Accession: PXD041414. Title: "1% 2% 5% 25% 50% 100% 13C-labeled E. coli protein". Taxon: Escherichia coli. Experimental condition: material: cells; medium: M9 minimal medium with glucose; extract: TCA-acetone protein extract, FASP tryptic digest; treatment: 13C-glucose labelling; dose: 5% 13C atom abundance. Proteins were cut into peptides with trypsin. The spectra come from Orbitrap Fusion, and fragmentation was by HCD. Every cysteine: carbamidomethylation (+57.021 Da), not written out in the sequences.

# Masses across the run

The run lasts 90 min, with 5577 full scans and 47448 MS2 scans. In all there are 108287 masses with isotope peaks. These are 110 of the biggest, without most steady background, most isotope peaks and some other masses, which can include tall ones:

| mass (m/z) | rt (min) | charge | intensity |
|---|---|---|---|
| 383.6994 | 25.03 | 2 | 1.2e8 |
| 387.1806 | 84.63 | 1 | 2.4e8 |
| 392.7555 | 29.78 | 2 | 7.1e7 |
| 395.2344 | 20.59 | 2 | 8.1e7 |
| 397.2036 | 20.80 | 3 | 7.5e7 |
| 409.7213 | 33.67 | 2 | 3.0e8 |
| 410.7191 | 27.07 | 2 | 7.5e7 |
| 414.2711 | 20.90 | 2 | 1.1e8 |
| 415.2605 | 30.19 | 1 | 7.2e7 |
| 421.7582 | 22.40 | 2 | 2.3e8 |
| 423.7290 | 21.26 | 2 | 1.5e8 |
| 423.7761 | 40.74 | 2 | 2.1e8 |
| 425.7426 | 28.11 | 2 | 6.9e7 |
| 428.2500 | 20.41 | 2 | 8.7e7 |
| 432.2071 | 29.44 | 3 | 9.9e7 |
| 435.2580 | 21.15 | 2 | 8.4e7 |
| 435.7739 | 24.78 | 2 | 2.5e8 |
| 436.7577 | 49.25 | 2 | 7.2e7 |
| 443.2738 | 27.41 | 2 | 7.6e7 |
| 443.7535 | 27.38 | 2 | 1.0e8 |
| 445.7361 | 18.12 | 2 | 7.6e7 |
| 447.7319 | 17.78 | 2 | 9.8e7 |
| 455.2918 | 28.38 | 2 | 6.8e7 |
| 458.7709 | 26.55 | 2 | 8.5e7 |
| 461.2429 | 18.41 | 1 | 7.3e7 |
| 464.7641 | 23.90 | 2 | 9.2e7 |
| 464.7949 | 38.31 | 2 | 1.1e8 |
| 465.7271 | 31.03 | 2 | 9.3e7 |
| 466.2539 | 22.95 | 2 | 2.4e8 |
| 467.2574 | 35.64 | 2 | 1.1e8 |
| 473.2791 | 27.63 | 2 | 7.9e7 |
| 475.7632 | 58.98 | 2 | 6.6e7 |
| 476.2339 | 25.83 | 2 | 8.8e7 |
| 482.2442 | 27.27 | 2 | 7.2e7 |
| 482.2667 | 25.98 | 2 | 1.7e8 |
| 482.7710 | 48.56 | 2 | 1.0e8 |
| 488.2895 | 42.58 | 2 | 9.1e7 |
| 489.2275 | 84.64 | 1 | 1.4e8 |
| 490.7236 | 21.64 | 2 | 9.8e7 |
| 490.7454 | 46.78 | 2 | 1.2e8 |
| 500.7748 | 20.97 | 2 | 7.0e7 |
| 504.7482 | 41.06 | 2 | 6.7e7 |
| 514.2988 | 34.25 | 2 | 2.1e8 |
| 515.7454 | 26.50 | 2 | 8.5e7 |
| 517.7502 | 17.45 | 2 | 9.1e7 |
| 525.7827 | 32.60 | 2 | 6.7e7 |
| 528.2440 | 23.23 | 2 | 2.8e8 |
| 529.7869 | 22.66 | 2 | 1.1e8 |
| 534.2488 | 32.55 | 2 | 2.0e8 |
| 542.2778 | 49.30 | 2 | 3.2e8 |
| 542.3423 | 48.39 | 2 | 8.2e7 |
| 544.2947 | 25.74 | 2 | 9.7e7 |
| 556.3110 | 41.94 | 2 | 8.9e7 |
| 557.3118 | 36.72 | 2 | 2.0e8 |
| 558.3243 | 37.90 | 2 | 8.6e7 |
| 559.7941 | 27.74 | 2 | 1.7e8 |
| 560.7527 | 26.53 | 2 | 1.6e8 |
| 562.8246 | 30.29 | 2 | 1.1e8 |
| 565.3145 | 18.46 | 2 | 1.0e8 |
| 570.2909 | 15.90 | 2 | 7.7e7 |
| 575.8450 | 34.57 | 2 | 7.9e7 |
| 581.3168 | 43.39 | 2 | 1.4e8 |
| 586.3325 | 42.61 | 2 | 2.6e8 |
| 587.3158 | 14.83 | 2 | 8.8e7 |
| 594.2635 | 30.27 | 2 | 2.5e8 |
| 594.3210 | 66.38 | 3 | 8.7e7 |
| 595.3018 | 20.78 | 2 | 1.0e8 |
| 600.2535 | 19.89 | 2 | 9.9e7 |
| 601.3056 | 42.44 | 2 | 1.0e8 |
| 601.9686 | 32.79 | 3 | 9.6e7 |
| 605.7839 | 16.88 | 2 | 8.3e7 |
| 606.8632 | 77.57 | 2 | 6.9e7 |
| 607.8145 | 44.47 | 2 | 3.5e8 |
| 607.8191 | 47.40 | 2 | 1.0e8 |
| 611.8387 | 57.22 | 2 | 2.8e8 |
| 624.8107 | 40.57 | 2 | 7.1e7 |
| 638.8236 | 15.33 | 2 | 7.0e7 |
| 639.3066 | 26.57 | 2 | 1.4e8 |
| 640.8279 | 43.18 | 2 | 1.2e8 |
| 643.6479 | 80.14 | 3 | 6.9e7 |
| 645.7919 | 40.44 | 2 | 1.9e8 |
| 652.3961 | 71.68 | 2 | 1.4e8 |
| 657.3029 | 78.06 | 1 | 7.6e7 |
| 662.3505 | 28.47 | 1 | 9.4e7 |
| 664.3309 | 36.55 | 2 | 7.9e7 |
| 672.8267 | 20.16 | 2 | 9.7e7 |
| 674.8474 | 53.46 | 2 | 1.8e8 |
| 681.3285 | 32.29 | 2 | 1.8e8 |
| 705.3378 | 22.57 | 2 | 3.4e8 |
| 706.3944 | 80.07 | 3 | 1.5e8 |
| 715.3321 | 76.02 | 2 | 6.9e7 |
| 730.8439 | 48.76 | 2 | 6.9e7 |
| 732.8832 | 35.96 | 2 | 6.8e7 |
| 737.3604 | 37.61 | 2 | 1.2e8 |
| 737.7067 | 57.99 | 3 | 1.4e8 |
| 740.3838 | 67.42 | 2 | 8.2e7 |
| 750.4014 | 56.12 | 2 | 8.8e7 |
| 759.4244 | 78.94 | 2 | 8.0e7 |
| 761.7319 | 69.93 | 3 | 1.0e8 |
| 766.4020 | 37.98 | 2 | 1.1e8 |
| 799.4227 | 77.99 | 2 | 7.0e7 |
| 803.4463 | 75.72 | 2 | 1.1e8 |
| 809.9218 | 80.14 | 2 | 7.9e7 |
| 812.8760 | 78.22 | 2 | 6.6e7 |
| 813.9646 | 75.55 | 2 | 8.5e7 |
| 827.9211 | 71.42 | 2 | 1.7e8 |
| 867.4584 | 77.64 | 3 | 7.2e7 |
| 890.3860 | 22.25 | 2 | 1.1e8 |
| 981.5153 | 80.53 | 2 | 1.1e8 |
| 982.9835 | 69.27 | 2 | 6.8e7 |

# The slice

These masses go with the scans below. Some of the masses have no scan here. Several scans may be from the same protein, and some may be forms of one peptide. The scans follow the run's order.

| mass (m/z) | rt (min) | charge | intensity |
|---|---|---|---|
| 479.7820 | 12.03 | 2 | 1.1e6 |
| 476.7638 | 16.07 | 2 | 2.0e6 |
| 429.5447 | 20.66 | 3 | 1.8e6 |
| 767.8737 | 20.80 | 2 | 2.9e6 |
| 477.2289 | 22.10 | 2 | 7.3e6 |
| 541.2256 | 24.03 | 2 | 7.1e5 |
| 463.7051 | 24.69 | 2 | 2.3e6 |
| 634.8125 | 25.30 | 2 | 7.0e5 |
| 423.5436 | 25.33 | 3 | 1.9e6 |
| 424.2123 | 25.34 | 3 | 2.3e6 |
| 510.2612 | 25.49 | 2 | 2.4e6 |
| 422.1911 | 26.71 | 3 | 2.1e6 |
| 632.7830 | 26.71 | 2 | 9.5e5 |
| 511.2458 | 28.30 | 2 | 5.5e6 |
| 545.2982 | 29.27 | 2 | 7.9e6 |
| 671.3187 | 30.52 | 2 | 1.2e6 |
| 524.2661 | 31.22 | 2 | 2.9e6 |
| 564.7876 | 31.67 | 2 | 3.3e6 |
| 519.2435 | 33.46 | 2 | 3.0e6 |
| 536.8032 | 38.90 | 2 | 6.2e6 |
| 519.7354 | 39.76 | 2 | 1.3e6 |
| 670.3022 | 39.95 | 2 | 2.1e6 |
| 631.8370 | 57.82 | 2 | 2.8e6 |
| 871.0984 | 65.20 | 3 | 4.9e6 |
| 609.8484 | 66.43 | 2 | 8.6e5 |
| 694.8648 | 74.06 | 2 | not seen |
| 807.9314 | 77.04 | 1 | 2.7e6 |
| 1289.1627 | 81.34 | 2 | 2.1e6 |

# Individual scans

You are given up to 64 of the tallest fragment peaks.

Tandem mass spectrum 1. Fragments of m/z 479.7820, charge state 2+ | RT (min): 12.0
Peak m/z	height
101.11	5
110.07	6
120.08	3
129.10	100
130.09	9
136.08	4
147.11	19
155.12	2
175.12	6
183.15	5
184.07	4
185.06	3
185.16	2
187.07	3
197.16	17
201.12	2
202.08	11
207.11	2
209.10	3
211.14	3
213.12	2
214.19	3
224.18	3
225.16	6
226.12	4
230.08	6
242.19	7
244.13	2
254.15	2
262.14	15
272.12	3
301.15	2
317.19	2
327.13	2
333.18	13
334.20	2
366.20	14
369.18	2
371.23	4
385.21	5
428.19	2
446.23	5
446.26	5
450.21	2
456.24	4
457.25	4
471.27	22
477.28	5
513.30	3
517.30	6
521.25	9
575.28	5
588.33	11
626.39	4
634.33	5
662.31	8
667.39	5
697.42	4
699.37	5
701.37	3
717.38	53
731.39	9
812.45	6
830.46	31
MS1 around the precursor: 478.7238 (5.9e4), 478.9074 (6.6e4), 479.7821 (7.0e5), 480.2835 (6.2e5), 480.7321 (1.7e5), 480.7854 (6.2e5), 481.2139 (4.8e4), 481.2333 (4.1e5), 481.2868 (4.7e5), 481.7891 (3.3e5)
Matched peaks: 147.11 is y(1), 262.14 is y(2), 333.18 is y(3), 446.26 is y(4), 517.30 is y(5), 588.33 is y(6), 717.38 is y(7), 830.46 is y(8), 242.19 is b(2), 371.23 is b(3), 513.30 is b(5), 626.39 is b(6), 697.42 is b(7), 812.45 is b(8), 129.10 is y(1)-H2O, 130.09 is y(1)-NH3, 244.13 is y(2)-H2O, 699.37 is y(7)-H2O, 224.18 is b(2)-H2O, 225.16 is b(2)-NH3, 213.12 is b(4)-NH3^2, 101.11 is a(1), 214.19 is a(2), 471.27 is parent-NH3^2, 187.07 is internal AD, 272.12 is internal EAA, 385.21 is internal IEAA
Best hit: KIEAALADK
Match probability: 99%
Probable co-eluting peptide: NDPLAM[Oxidation]QR [z=2] - 175.12 is y(1), 230.08 is b(2), 327.13 is b(3), 450.21 is y(3), 521.25 is y(4), 634.33 is y(5), 731.39 is y(6)

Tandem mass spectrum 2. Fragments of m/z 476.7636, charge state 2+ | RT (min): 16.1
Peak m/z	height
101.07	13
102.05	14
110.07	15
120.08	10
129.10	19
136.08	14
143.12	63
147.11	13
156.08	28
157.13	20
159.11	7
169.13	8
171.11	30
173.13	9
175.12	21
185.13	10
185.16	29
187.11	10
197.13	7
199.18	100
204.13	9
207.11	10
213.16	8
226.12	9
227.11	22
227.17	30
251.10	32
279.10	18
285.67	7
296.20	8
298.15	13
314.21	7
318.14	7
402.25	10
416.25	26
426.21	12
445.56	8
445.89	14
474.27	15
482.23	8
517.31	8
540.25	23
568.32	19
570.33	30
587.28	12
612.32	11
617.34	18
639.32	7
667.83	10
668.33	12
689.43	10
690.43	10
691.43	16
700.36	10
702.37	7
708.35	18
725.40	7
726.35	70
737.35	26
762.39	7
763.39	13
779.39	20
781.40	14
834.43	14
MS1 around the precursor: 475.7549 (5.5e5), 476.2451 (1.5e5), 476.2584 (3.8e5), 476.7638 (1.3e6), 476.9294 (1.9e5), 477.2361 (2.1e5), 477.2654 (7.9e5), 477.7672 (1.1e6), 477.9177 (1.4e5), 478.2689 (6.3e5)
Matched peaks: 156.08 is y(1), 227.11 is y(2), 298.15 is y(3), 426.21 is y(5), 540.25 is y(6), 639.32 is y(7), 726.35 is y(8), 227.17 is b(2), 314.21 is b(3), 296.20 is b(3)-H2O, 199.18 is a(2), 110.07 is imm H
Best hit: IISVNGAAAH
Match probability: 99%

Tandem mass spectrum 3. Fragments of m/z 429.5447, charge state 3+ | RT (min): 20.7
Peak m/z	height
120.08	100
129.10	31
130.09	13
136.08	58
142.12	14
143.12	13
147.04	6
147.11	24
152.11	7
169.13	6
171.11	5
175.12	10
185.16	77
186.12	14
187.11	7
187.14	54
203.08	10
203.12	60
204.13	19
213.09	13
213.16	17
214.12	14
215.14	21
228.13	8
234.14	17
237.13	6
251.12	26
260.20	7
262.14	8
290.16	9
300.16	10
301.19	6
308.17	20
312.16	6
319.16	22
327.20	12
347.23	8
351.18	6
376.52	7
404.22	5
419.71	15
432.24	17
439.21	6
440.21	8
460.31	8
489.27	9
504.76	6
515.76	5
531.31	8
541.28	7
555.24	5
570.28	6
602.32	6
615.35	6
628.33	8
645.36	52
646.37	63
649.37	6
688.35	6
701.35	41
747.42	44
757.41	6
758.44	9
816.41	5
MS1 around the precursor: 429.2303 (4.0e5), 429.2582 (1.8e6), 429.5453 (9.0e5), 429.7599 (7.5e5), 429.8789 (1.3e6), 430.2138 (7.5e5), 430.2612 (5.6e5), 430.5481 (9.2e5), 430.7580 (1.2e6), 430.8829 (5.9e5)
Matched peaks: 147.11 is y(1), 262.14 is y(2), 489.27 is y(4), 701.35 is y(6), 351.18 is y(6)^2, 419.71 is y(7)^2, 504.76 is y(9)^2, 570.28 is y(10)^2, 129.10 is y(1)-H2O, 130.09 is y(1)-NH3, 440.21 is b(8)-H2O^2, 251.12 is a(2), 308.17 is internal AVH, 312.16 is internal PDV, 439.21 is internal MAVH, 555.24 is internal PDVQD, 120.08 is imm F
Best hit: FMAVHPDVQDK
Match probability: 99%

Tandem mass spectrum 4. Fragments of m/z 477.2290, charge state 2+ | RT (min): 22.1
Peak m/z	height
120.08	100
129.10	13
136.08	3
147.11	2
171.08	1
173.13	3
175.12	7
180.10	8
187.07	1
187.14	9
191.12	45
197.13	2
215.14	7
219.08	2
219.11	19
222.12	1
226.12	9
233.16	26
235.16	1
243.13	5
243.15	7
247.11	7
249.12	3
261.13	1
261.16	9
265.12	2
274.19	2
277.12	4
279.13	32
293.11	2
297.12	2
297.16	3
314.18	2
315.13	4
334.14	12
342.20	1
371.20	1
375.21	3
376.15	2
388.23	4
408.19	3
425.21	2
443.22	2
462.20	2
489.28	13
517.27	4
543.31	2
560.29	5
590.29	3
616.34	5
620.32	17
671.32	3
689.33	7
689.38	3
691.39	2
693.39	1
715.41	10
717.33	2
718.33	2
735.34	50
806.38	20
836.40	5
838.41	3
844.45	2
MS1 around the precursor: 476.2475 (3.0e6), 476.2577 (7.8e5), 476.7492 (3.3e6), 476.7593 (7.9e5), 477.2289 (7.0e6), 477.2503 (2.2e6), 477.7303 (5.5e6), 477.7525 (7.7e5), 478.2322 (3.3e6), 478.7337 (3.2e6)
Matched peaks: 175.12 is y(1), 274.19 is y(2), 388.23 is y(3), 489.28 is y(4), 620.32 is y(5), 735.34 is y(6), 806.38 is y(7), 219.11 is b(2), 334.14 is b(3), 371.20 is y(3)-NH3, 717.33 is y(6)-H2O, 191.12 is a(2), 187.07 is internal AD, 120.08 is imm F
Best hit: FADMTNVR
Match probability: 99%

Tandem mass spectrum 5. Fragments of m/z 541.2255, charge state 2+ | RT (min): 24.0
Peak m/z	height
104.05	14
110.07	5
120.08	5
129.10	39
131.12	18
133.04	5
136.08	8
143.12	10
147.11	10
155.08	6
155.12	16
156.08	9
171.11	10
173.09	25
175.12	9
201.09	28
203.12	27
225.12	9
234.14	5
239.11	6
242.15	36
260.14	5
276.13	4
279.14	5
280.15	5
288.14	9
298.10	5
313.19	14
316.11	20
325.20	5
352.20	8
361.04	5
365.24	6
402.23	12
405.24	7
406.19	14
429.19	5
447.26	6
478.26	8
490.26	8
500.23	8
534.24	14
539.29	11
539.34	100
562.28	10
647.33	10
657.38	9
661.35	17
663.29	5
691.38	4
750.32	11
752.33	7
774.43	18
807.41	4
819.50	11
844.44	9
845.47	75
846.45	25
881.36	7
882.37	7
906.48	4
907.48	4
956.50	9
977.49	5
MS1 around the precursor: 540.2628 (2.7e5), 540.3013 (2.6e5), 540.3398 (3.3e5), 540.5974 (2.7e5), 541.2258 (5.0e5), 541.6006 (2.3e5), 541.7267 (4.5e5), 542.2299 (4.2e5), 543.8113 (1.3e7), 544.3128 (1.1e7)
Matched peaks: 156.08 is y(1), 316.11 is y(2), 429.19 is y(3), 500.23 is y(4), 663.29 is y(5), 750.32 is y(6), 881.36 is y(7), 201.09 is b(2), 298.10 is y(2)-H2O, 173.09 is a(2), 104.05 is imm M, 110.07 is imm H, 133.04 is imm C(cam), 136.08 is imm Y, 882.37 is y(7) M+1
Best hit: AEMSYAICH
Match probability: 98%

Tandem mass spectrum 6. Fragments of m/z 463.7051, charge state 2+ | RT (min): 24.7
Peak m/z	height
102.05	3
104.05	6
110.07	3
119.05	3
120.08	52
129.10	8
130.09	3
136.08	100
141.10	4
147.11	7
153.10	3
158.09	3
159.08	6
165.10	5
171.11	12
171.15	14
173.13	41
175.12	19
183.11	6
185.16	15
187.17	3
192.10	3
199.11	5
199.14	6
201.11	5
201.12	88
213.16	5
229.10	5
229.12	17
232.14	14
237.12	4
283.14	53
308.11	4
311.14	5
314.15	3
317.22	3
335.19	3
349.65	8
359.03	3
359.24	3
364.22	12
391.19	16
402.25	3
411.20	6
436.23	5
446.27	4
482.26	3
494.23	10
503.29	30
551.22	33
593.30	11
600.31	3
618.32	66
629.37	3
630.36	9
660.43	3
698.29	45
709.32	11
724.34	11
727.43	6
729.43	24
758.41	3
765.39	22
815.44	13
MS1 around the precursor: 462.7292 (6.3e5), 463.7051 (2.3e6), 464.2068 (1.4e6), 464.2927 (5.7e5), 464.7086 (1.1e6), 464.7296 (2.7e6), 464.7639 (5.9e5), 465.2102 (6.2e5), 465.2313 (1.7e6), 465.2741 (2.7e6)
Matched peaks: 175.12 is y(1), 391.19 is y(3), 551.22 is y(4), 698.29 is y(5), 349.65 is y(5)^2, 229.12 is b(2), 158.09 is y(1)-NH3, 201.12 is a(2), 102.05 is imm E, 120.08 is imm F
Best hit: DLFCSER
Match probability: 95%

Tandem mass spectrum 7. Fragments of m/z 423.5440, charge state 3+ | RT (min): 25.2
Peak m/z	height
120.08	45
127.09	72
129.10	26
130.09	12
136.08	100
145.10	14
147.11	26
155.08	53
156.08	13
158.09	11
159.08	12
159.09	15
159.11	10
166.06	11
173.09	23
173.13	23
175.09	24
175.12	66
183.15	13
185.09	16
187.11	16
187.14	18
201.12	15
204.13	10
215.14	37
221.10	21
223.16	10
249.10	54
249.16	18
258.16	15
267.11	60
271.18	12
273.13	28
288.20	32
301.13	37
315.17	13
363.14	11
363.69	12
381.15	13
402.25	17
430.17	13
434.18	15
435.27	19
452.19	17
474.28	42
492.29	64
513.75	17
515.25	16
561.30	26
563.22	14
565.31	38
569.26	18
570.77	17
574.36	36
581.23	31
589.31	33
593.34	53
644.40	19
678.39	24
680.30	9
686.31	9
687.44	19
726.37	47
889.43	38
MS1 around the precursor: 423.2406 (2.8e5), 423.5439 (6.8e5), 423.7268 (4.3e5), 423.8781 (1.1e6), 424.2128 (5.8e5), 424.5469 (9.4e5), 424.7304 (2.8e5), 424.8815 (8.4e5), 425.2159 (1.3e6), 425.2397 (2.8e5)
Matched peaks: 175.12 is y(1), 288.20 is y(2), 474.28 is y(3), 589.31 is y(4), 726.37 is y(5), 363.69 is y(5)^2, 889.43 is y(6), 513.75 is y(7)^2, 158.09 is y(1)-NH3, 271.18 is y(2)-NH3, 569.26 is y(8)-H2O^2, 215.14 is a(2), 430.17 is internal EHY, 136.08 is imm Y, 159.09 is imm W
Best hit: IEHYHDWLR
Match probability: 99%

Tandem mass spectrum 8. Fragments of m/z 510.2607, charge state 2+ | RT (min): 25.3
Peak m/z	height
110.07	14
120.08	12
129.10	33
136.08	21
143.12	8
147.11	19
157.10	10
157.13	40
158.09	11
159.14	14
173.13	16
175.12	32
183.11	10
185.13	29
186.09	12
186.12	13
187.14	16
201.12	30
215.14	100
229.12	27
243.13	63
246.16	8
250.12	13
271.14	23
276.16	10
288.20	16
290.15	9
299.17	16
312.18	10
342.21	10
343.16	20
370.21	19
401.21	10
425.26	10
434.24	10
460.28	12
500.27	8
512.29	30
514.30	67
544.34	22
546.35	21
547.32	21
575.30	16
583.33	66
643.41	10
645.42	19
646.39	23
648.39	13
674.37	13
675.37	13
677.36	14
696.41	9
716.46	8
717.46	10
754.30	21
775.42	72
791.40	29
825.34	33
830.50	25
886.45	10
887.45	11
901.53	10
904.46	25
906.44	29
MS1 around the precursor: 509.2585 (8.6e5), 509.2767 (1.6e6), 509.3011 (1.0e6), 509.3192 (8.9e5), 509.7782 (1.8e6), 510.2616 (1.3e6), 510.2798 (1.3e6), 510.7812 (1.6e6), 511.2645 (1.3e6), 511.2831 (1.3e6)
Matched peaks: 175.12 is y(1), 288.20 is y(2), 514.30 is y(4), 677.36 is y(5), 791.40 is y(6), 229.12 is b(2), 343.16 is b(3), 158.09 is y(1)-NH3, 201.12 is a(2), 136.08 is imm Y
Best hit: IDNYPELR
Match probability: 99%

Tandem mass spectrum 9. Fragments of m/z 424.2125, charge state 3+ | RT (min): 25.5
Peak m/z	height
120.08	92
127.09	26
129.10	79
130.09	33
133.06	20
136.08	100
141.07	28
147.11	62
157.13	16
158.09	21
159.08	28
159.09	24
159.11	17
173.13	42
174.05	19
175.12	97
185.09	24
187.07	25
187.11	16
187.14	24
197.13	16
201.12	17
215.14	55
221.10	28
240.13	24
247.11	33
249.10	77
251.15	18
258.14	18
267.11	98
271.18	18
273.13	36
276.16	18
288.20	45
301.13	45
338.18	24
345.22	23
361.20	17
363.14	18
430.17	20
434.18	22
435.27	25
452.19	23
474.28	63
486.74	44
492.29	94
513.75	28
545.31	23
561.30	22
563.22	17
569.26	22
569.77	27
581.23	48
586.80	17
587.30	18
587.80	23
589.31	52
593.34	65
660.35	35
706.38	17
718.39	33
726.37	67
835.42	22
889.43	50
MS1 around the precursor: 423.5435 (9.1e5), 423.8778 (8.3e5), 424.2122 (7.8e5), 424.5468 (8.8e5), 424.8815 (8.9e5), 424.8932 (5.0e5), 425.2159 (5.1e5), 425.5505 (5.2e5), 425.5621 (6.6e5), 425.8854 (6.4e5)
Matched peaks: 175.12 is y(1), 288.20 is y(2), 474.28 is y(3), 589.31 is y(4), 726.37 is y(5), 889.43 is y(6), 513.75 is y(7)^2, 158.09 is y(1)-NH3, 271.18 is y(2)-NH3, 569.26 is y(8)-H2O^2, 215.14 is a(2), 430.17 is internal EHY, 136.08 is imm Y, 159.09 is imm W, 569.77 is y(8)-H2O^2 M+1
Best hit: IEHYHDWLR selected as M+2
Match probability: 99%

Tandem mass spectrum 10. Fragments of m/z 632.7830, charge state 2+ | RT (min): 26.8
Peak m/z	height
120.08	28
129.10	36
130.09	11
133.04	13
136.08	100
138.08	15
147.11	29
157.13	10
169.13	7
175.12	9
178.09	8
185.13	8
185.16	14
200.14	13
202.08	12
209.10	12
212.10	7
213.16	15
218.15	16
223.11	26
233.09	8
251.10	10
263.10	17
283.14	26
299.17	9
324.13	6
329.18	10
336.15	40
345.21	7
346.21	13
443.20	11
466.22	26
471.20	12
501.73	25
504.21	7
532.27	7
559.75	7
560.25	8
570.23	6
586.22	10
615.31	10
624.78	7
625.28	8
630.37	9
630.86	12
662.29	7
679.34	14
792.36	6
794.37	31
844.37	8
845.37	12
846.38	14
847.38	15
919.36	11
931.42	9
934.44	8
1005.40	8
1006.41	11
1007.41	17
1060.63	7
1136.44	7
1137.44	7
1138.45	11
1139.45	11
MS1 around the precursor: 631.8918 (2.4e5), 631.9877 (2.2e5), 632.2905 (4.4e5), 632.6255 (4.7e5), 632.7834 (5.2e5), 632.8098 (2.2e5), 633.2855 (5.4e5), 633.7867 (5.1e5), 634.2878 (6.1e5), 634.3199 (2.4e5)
Matched peaks: 147.11 is y(1), 218.15 is y(2), 346.21 is y(3), 532.27 is y(5), 679.34 is y(6), 794.37 is y(7), 931.42 is y(8), 466.22 is y(8)^2, 501.73 is y(9)^2, 263.10 is b(2), 471.20 is b(4), 586.22 is b(5), 919.36 is b(8), 129.10 is y(1)-H2O, 130.09 is y(1)-NH3, 200.14 is y(2)-H2O, 329.18 is y(3)-NH3, 443.20 is a(4), 324.13 is internal DAH, 120.08 is imm F
Best hit: FDAHDFADQAK
Match probability: 99%

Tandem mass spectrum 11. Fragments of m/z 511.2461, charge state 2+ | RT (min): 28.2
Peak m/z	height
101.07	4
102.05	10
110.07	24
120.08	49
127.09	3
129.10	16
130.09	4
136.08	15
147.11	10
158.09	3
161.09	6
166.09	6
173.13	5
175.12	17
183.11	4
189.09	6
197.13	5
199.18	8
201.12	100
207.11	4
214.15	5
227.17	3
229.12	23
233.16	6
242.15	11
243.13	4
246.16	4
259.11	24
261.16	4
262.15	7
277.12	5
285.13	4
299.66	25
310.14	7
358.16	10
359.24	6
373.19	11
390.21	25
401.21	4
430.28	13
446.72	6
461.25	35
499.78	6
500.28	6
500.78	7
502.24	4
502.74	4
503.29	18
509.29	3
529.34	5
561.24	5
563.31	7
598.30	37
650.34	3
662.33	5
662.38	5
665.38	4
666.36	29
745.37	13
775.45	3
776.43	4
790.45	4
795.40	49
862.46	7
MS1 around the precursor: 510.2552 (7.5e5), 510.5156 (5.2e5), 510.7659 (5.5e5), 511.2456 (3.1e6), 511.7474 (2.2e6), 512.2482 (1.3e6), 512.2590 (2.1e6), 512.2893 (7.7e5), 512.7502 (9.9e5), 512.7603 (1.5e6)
Matched peaks: 175.12 is y(1), 390.21 is y(3), 461.25 is y(4), 598.30 is y(5), 299.66 is y(5)^2, 745.37 is y(6), 373.19 is y(6)^2, 446.72 is y(7)^2, 277.12 is b(2), 561.24 is b(4), 158.09 is y(1)-NH3, 259.11 is b(2)-H2O, 102.05 is a(1), 502.24 is parent-H2O^2, 101.07 is imm Q, 110.07 is imm H, 120.08 is imm F, 502.74 is parent-H2O^2 M+1
Best hit: [Acetyl]-SFFHASQR
Match probability: 99%

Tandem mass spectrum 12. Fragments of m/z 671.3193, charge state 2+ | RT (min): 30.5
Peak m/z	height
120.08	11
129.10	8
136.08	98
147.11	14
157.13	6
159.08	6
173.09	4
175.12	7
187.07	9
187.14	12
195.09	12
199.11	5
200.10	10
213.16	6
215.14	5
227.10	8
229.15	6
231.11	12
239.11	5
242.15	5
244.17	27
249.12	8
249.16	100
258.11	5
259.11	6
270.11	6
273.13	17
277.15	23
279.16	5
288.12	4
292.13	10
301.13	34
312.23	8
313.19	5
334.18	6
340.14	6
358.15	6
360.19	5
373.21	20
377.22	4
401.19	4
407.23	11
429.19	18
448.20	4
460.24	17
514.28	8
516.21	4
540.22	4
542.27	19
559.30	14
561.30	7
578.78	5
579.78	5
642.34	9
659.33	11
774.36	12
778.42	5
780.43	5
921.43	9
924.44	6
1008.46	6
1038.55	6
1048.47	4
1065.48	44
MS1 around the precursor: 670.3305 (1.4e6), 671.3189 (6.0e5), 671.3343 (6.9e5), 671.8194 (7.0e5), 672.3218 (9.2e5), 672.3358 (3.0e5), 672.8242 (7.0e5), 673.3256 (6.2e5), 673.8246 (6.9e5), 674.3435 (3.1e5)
Matched peaks: 147.11 is y(1), 373.21 is y(3), 460.24 is y(4), 659.33 is y(6), 774.36 is y(7), 921.43 is y(8), 1008.46 is y(9), 1065.48 is y(10), 277.15 is b(2), 334.18 is b(3), 129.10 is y(1)-H2O, 1048.47 is b(10)-H2O, 249.16 is a(2), 159.08 is internal DA-CO, 187.07 is internal DA, 199.11 is internal PE-CO, 200.10 is internal AQ, 227.10 is internal PE, 292.13 is internal GSF, 120.08 is imm F, 136.08 is imm Y
Best hit: YLGSFDAQSPEK
Match probability: 99%

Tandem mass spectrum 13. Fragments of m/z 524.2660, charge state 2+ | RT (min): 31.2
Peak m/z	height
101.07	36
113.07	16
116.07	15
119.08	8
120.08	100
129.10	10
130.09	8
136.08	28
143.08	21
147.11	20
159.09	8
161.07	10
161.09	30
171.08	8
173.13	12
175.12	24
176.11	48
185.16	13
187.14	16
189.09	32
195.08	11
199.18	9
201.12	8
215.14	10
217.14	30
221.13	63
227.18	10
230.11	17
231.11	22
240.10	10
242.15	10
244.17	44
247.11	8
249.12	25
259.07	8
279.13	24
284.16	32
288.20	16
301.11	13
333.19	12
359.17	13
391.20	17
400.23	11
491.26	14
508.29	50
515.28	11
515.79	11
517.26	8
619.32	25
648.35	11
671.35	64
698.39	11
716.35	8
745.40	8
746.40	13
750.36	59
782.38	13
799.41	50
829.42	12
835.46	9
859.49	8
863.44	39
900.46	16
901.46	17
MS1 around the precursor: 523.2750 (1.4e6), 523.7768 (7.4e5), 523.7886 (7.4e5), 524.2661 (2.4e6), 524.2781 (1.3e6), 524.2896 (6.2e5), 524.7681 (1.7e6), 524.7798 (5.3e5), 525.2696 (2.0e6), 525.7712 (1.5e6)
Matched peaks: 175.12 is y(1), 288.20 is y(2), 508.29 is y(4), 671.35 is y(5), 799.41 is y(6), 900.46 is y(7), 249.12 is b(2), 491.26 is y(4)-NH3, 782.38 is y(6)-NH3, 231.11 is b(2)-H2O, 359.17 is b(3)-H2O, 221.13 is a(2), 101.07 is imm Q, 120.08 is imm F, 136.08 is imm Y, 901.46 is y(7) M+1
Best hit: FTQYGYLR
Match probability: 99%

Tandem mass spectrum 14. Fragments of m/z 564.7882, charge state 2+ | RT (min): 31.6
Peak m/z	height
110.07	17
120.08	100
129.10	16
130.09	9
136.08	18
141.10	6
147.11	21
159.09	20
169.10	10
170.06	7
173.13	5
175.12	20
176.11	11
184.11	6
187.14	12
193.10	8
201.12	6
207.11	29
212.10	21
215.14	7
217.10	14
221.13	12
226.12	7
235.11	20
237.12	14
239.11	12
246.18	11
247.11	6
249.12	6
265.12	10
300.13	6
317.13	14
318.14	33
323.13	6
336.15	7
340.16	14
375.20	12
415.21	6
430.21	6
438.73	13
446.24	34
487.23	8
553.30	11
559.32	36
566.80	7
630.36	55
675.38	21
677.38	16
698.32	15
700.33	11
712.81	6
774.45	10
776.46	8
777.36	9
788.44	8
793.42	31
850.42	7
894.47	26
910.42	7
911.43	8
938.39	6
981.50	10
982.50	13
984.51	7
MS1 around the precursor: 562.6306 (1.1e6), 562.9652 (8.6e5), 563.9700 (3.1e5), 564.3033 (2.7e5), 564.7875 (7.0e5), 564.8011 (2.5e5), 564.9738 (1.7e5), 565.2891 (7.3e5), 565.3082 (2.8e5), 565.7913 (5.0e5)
Matched peaks: 175.12 is y(1), 375.20 is y(3), 446.24 is y(4), 559.32 is y(5), 630.36 is y(6), 793.42 is y(7), 894.47 is y(8), 981.50 is y(9), 235.11 is b(2), 336.15 is b(3), 438.73 is y(8)-H2O^2, 217.10 is b(2)-H2O, 318.14 is b(3)-H2O, 207.11 is a(2), 237.12 is internal TY-CO, 247.11 is internal TY-H2O, 265.12 is internal TY, 120.08 is imm F, 136.08 is imm Y
Best hit: FSTYAIAAER
Match probability: 99%

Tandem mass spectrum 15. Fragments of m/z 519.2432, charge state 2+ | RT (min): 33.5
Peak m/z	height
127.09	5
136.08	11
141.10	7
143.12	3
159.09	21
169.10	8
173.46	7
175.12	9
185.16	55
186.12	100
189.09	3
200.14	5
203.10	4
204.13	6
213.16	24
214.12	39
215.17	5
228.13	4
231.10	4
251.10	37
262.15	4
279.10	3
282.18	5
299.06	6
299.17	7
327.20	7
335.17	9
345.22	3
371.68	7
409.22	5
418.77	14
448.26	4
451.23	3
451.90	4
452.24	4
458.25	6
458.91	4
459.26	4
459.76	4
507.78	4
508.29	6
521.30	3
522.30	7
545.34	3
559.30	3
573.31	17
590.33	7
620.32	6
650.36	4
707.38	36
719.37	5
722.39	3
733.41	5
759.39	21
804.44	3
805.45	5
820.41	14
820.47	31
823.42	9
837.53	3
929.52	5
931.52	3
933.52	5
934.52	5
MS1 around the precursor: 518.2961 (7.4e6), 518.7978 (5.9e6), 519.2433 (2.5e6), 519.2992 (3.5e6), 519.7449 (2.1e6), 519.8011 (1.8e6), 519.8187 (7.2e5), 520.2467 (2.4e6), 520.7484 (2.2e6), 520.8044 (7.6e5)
Matched peaks: 175.12 is y(1), 345.22 is y(3), 459.26 is y(4), 573.31 is y(5), 759.39 is y(6), 279.10 is b(2), 371.68 is y(6)-NH3^2, 251.10 is a(2), 136.08 is imm Y, 159.09 is imm W
Best hit: DYWNNGIR
Match probability: 80%

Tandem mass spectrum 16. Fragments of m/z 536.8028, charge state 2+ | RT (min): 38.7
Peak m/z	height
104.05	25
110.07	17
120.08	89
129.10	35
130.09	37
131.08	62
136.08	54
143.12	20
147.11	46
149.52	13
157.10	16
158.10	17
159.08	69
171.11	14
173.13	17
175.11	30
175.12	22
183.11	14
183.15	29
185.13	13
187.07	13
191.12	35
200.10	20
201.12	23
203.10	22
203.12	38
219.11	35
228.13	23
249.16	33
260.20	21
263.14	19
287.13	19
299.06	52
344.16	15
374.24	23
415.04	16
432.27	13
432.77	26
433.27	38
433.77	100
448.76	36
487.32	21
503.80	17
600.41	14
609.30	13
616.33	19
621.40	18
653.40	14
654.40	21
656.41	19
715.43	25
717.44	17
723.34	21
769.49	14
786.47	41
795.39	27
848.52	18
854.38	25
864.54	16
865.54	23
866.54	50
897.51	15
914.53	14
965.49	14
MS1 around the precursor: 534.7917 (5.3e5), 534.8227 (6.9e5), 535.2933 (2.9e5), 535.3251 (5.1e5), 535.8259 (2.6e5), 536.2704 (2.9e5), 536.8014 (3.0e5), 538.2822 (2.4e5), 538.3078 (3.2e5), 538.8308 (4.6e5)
Matched peaks: 147.11 is y(1), 260.20 is y(2), 374.24 is y(3), 487.32 is y(4), 600.41 is y(5), 715.43 is y(6), 786.47 is y(7), 914.53 is y(8), 159.08 is b(2), 287.13 is b(3), 129.10 is y(1)-H2O, 130.09 is y(1)-NH3, 897.51 is y(8)-NH3, 448.76 is y(8)-H2O^2, 131.08 is a(2)
Best hit: SAQADLLNLK
Match probability: 99%

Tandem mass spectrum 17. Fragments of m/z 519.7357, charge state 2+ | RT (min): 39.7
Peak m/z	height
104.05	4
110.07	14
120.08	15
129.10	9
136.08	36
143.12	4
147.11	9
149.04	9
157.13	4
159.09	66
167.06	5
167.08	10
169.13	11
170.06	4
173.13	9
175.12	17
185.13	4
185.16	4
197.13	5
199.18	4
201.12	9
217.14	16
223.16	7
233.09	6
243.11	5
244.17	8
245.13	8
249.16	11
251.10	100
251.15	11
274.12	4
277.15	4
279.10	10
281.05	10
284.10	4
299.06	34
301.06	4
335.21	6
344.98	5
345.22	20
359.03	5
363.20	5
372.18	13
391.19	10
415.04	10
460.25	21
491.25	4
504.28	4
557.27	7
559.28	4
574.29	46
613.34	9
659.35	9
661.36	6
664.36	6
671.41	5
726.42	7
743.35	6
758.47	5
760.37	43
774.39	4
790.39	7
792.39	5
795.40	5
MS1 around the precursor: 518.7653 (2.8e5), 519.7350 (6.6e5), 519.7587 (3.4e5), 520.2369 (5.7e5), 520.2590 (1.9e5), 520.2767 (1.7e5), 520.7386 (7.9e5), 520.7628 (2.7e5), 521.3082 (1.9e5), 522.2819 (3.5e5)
Matched peaks: 175.12 is y(1), 345.22 is y(3), 460.25 is y(4), 574.29 is y(5), 760.37 is y(6), 279.10 is b(2), 557.27 is y(5)-NH3, 743.35 is y(6)-NH3, 372.18 is y(6)-NH3^2, 251.10 is a(2), 136.08 is imm Y, 159.09 is imm W
Best hit: DYWNN[Deamidated]GIR
Match probability: 99%

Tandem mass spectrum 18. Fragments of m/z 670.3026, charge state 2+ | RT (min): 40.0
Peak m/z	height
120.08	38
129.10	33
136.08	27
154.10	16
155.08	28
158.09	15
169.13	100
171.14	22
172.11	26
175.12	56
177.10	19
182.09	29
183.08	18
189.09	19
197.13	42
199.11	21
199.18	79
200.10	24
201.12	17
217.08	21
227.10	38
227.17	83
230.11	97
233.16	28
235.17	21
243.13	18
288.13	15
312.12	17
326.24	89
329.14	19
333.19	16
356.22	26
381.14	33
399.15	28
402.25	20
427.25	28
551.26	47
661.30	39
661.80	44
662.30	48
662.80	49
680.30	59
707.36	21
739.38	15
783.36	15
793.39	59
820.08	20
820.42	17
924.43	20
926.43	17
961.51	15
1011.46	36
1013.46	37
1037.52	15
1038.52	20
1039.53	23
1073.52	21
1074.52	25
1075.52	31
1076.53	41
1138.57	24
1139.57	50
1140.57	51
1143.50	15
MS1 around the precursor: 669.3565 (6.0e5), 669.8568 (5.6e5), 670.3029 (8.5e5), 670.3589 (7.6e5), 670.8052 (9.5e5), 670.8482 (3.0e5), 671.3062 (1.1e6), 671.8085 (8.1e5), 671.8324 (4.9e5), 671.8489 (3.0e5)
Matched peaks: 175.12 is y(1), 333.19 is y(3), 551.26 is y(5), 680.30 is y(6), 793.39 is y(7), 924.43 is y(8), 1011.46 is y(9), 200.10 is b(2), 329.14 is b(3), 158.09 is y(1)-NH3, 182.09 is b(2)-H2O, 183.08 is b(2)-NH3, 312.12 is b(3)-NH3, 399.15 is b(4)-NH3, 172.11 is a(2), 661.30 is parent-H2O^2, 661.80 is parent-H2O^2 M+1, 662.30 is parent-H2O^2 M+2, 662.80 is parent-H2O^2 M+3
Best hit: QAESMLESMASR
Match probability: 99%

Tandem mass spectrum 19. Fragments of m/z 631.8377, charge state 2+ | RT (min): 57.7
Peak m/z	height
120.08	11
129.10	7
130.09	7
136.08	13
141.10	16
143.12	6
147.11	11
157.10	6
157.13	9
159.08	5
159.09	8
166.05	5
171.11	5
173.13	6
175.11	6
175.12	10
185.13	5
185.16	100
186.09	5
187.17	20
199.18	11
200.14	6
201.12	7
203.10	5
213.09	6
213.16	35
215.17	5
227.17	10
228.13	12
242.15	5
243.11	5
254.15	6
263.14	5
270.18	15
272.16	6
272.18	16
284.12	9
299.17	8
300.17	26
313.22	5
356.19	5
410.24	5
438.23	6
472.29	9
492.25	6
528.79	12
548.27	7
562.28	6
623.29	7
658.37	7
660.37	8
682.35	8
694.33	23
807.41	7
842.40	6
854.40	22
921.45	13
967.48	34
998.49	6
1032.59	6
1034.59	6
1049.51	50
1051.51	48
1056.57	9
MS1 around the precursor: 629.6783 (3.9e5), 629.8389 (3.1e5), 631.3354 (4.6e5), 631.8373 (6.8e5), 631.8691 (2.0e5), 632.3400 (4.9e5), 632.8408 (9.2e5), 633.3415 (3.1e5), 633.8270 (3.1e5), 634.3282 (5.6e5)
Matched peaks: 147.11 is y(1), 492.25 is y(4), 623.29 is y(5), 694.33 is y(6), 807.41 is y(7), 921.45 is y(8), 1049.51 is y(10), 213.16 is b(2), 270.18 is b(3), 129.10 is y(1)-H2O, 130.09 is y(1)-NH3, 438.23 is b(5)-NH3, 185.16 is a(2), 228.13 is internal VGA, 243.11 is internal GAN, 299.17 is internal ANI, 356.19 is internal GANI
Best hit: LVGANIAMDMVK selected as M+1
Match probability: 99%

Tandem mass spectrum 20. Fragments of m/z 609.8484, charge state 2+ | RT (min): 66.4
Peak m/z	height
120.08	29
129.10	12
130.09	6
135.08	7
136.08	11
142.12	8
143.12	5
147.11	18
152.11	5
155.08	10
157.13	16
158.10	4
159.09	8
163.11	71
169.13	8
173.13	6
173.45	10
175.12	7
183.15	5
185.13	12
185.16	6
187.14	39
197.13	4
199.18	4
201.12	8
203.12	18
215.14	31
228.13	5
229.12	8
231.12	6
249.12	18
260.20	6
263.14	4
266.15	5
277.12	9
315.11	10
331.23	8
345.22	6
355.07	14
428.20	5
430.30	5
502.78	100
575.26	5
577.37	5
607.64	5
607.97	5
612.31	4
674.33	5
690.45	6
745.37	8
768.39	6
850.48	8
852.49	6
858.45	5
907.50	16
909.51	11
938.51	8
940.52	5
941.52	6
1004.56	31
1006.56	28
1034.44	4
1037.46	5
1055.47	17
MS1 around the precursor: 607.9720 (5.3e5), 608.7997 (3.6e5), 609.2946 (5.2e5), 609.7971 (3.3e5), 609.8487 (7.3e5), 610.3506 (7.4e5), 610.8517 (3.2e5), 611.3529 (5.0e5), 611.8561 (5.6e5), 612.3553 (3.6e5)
Matched peaks: 147.11 is y(1), 260.20 is y(2), 331.23 is y(3), 430.30 is y(4), 577.37 is y(5), 690.45 is y(6), 850.48 is y(7), 907.50 is y(8), 1004.56 is y(9), 502.78 is y(9)^2, 215.14 is b(2), 129.10 is y(1)-H2O, 130.09 is y(1)-NH3, 197.13 is b(2)-H2O, 187.14 is a(2), 155.08 is internal PG, 157.13 is internal AL-CO, 185.13 is internal AL, 315.11 is internal PGC, 428.20 is internal PGCL, 575.26 is internal PGCLF, 674.33 is internal PGCLFV, 120.08 is imm F
Best hit: LTPGCLFVALK
Match probability: 99%

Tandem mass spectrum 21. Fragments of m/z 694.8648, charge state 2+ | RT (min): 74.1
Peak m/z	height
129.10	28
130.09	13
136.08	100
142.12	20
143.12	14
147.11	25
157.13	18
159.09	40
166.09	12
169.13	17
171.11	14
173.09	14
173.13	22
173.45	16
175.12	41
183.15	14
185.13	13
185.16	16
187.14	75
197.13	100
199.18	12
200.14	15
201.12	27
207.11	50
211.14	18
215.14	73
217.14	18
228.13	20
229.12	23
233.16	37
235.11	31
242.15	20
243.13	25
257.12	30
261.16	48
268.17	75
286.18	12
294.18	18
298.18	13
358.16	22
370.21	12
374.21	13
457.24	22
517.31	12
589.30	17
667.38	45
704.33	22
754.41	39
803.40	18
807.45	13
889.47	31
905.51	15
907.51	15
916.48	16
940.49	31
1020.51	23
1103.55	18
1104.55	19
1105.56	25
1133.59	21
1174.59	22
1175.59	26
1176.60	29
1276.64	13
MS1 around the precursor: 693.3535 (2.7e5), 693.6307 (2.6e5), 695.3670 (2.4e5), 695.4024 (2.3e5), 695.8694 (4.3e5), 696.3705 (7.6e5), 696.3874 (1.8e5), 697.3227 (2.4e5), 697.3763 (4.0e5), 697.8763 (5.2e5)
Matched peaks: 147.11 is y(1), 294.18 is y(2), 457.24 is y(3), 667.38 is y(5), 754.41 is y(6), 940.49 is y(7), 1103.55 is y(8), 1174.59 is y(9), 215.14 is b(2), 286.18 is b(3), 129.10 is y(1)-H2O, 130.09 is y(1)-NH3, 197.13 is b(2)-H2O, 268.17 is b(3)-H2O, 704.33 is b(6)-H2O, 187.14 is a(2), 173.09 is internal TA, 183.15 is internal PL-CO, 207.11 is internal AY-CO, 211.14 is internal PL, 235.11 is internal AY, 298.18 is internal SPL, 374.21 is internal PLY, 136.08 is imm Y, 159.09 is imm W, 1104.55 is y(8) M+1, 1105.56 is y(8) M+2, 1175.59 is y(9) M+1, 1176.60 is y(9) M+2
Best hit: ITAYWSPLYFK
Match probability: 99%

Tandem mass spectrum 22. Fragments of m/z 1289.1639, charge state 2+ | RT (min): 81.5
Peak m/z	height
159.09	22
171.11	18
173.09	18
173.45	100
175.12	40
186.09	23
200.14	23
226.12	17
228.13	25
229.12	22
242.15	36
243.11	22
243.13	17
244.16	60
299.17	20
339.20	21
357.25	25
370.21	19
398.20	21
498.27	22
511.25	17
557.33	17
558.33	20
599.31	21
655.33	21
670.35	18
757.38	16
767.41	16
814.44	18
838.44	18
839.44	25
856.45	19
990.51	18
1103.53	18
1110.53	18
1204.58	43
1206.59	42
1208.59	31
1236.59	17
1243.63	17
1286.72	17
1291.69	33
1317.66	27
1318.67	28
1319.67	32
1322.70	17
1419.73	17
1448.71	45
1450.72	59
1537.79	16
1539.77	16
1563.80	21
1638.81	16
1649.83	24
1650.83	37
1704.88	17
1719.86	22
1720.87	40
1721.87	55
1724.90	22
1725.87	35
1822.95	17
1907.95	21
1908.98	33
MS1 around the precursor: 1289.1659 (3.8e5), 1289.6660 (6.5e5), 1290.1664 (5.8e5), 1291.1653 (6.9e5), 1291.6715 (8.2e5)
Matched peaks: -
Best hit: unassigned

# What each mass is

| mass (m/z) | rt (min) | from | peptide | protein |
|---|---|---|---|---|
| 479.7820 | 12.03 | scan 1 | KIEAALADK | frr |
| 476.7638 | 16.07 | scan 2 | IISVNGAAAH | panD |
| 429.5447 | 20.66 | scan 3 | FMAVHPDVQDK | fabY |
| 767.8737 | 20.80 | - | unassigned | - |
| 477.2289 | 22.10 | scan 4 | FADMTNVR | metF |
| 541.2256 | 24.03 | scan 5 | AEMSYAICH | metF |
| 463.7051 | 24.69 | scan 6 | DLFCSER | fre |
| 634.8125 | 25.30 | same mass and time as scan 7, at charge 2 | IEHYHDWLR | yciE |
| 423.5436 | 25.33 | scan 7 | IEHYHDWLR | yciE |
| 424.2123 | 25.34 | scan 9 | IEHYHDWLR selected as M+2 | yciE |
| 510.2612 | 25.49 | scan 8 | IDNYPELR | yciE |
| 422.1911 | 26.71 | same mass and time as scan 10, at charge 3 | FDAHDFADQAK | murF |
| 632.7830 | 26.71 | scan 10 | FDAHDFADQAK | murF |
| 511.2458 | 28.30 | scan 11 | [Acetyl]-SFFHASQR | metF |
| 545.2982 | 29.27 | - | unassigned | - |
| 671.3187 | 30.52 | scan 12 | YLGSFDAQSPEK | wbbI |
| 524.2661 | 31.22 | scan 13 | FTQYGYLR | mipA |
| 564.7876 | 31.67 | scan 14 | FSTYAIAAER | panD |
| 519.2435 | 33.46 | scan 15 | DYWNNGIR (uncertain) | metF, if the peptide is right |
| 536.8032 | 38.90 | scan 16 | SAQADLLNLK | metF |
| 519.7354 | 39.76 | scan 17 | DYWNN[Deamidated]GIR | metF |
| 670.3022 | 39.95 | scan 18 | QAESMLESMASR | yciE |
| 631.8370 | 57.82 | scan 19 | LVGANIAMDMVK selected as M+1 | metF |
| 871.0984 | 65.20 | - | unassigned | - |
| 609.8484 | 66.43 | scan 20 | LTPGCLFVALK | murF |
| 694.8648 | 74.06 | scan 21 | ITAYWSPLYFK | mipA |
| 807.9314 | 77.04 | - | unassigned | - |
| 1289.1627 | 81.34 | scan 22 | unassigned | - |

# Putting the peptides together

- Scans 2 and 14: 2 peptides of Aspartate 1-decarboxylase (panD, P0A792). These scans cover residues 55-64 and 68-77 of its 126 residues.
- Scans 4, 5, 11, 16, 17 and 19: 6 peptides of 5,10-methylenetetrahydrofolate reductase (metF, P0AEZ1). These scans cover residues 2-9, 105-112, 161-170, 223-230, 251-262 and 280-288 of its 296 residues. Scan 15 may belong here too.
- Scans 7, 8, 9 and 18: 3 peptides of Protein YciE (yciE, P21363). These scans cover residues 4-12 and 20-39 of its 168 residues.
- Scans 10 and 20: 2 peptides of UDP-N-acetylmuramoyl-tripeptide--D-alanyl-D-alanine ligase (murF, P11880). These scans cover residues 34-44 and 48-58 of its 452 residues.
- Scans 13 and 21: 2 peptides of MltA-interacting protein (mipA, P0A908). These scans cover residues 80-90 and 118-125 of its 248 residues.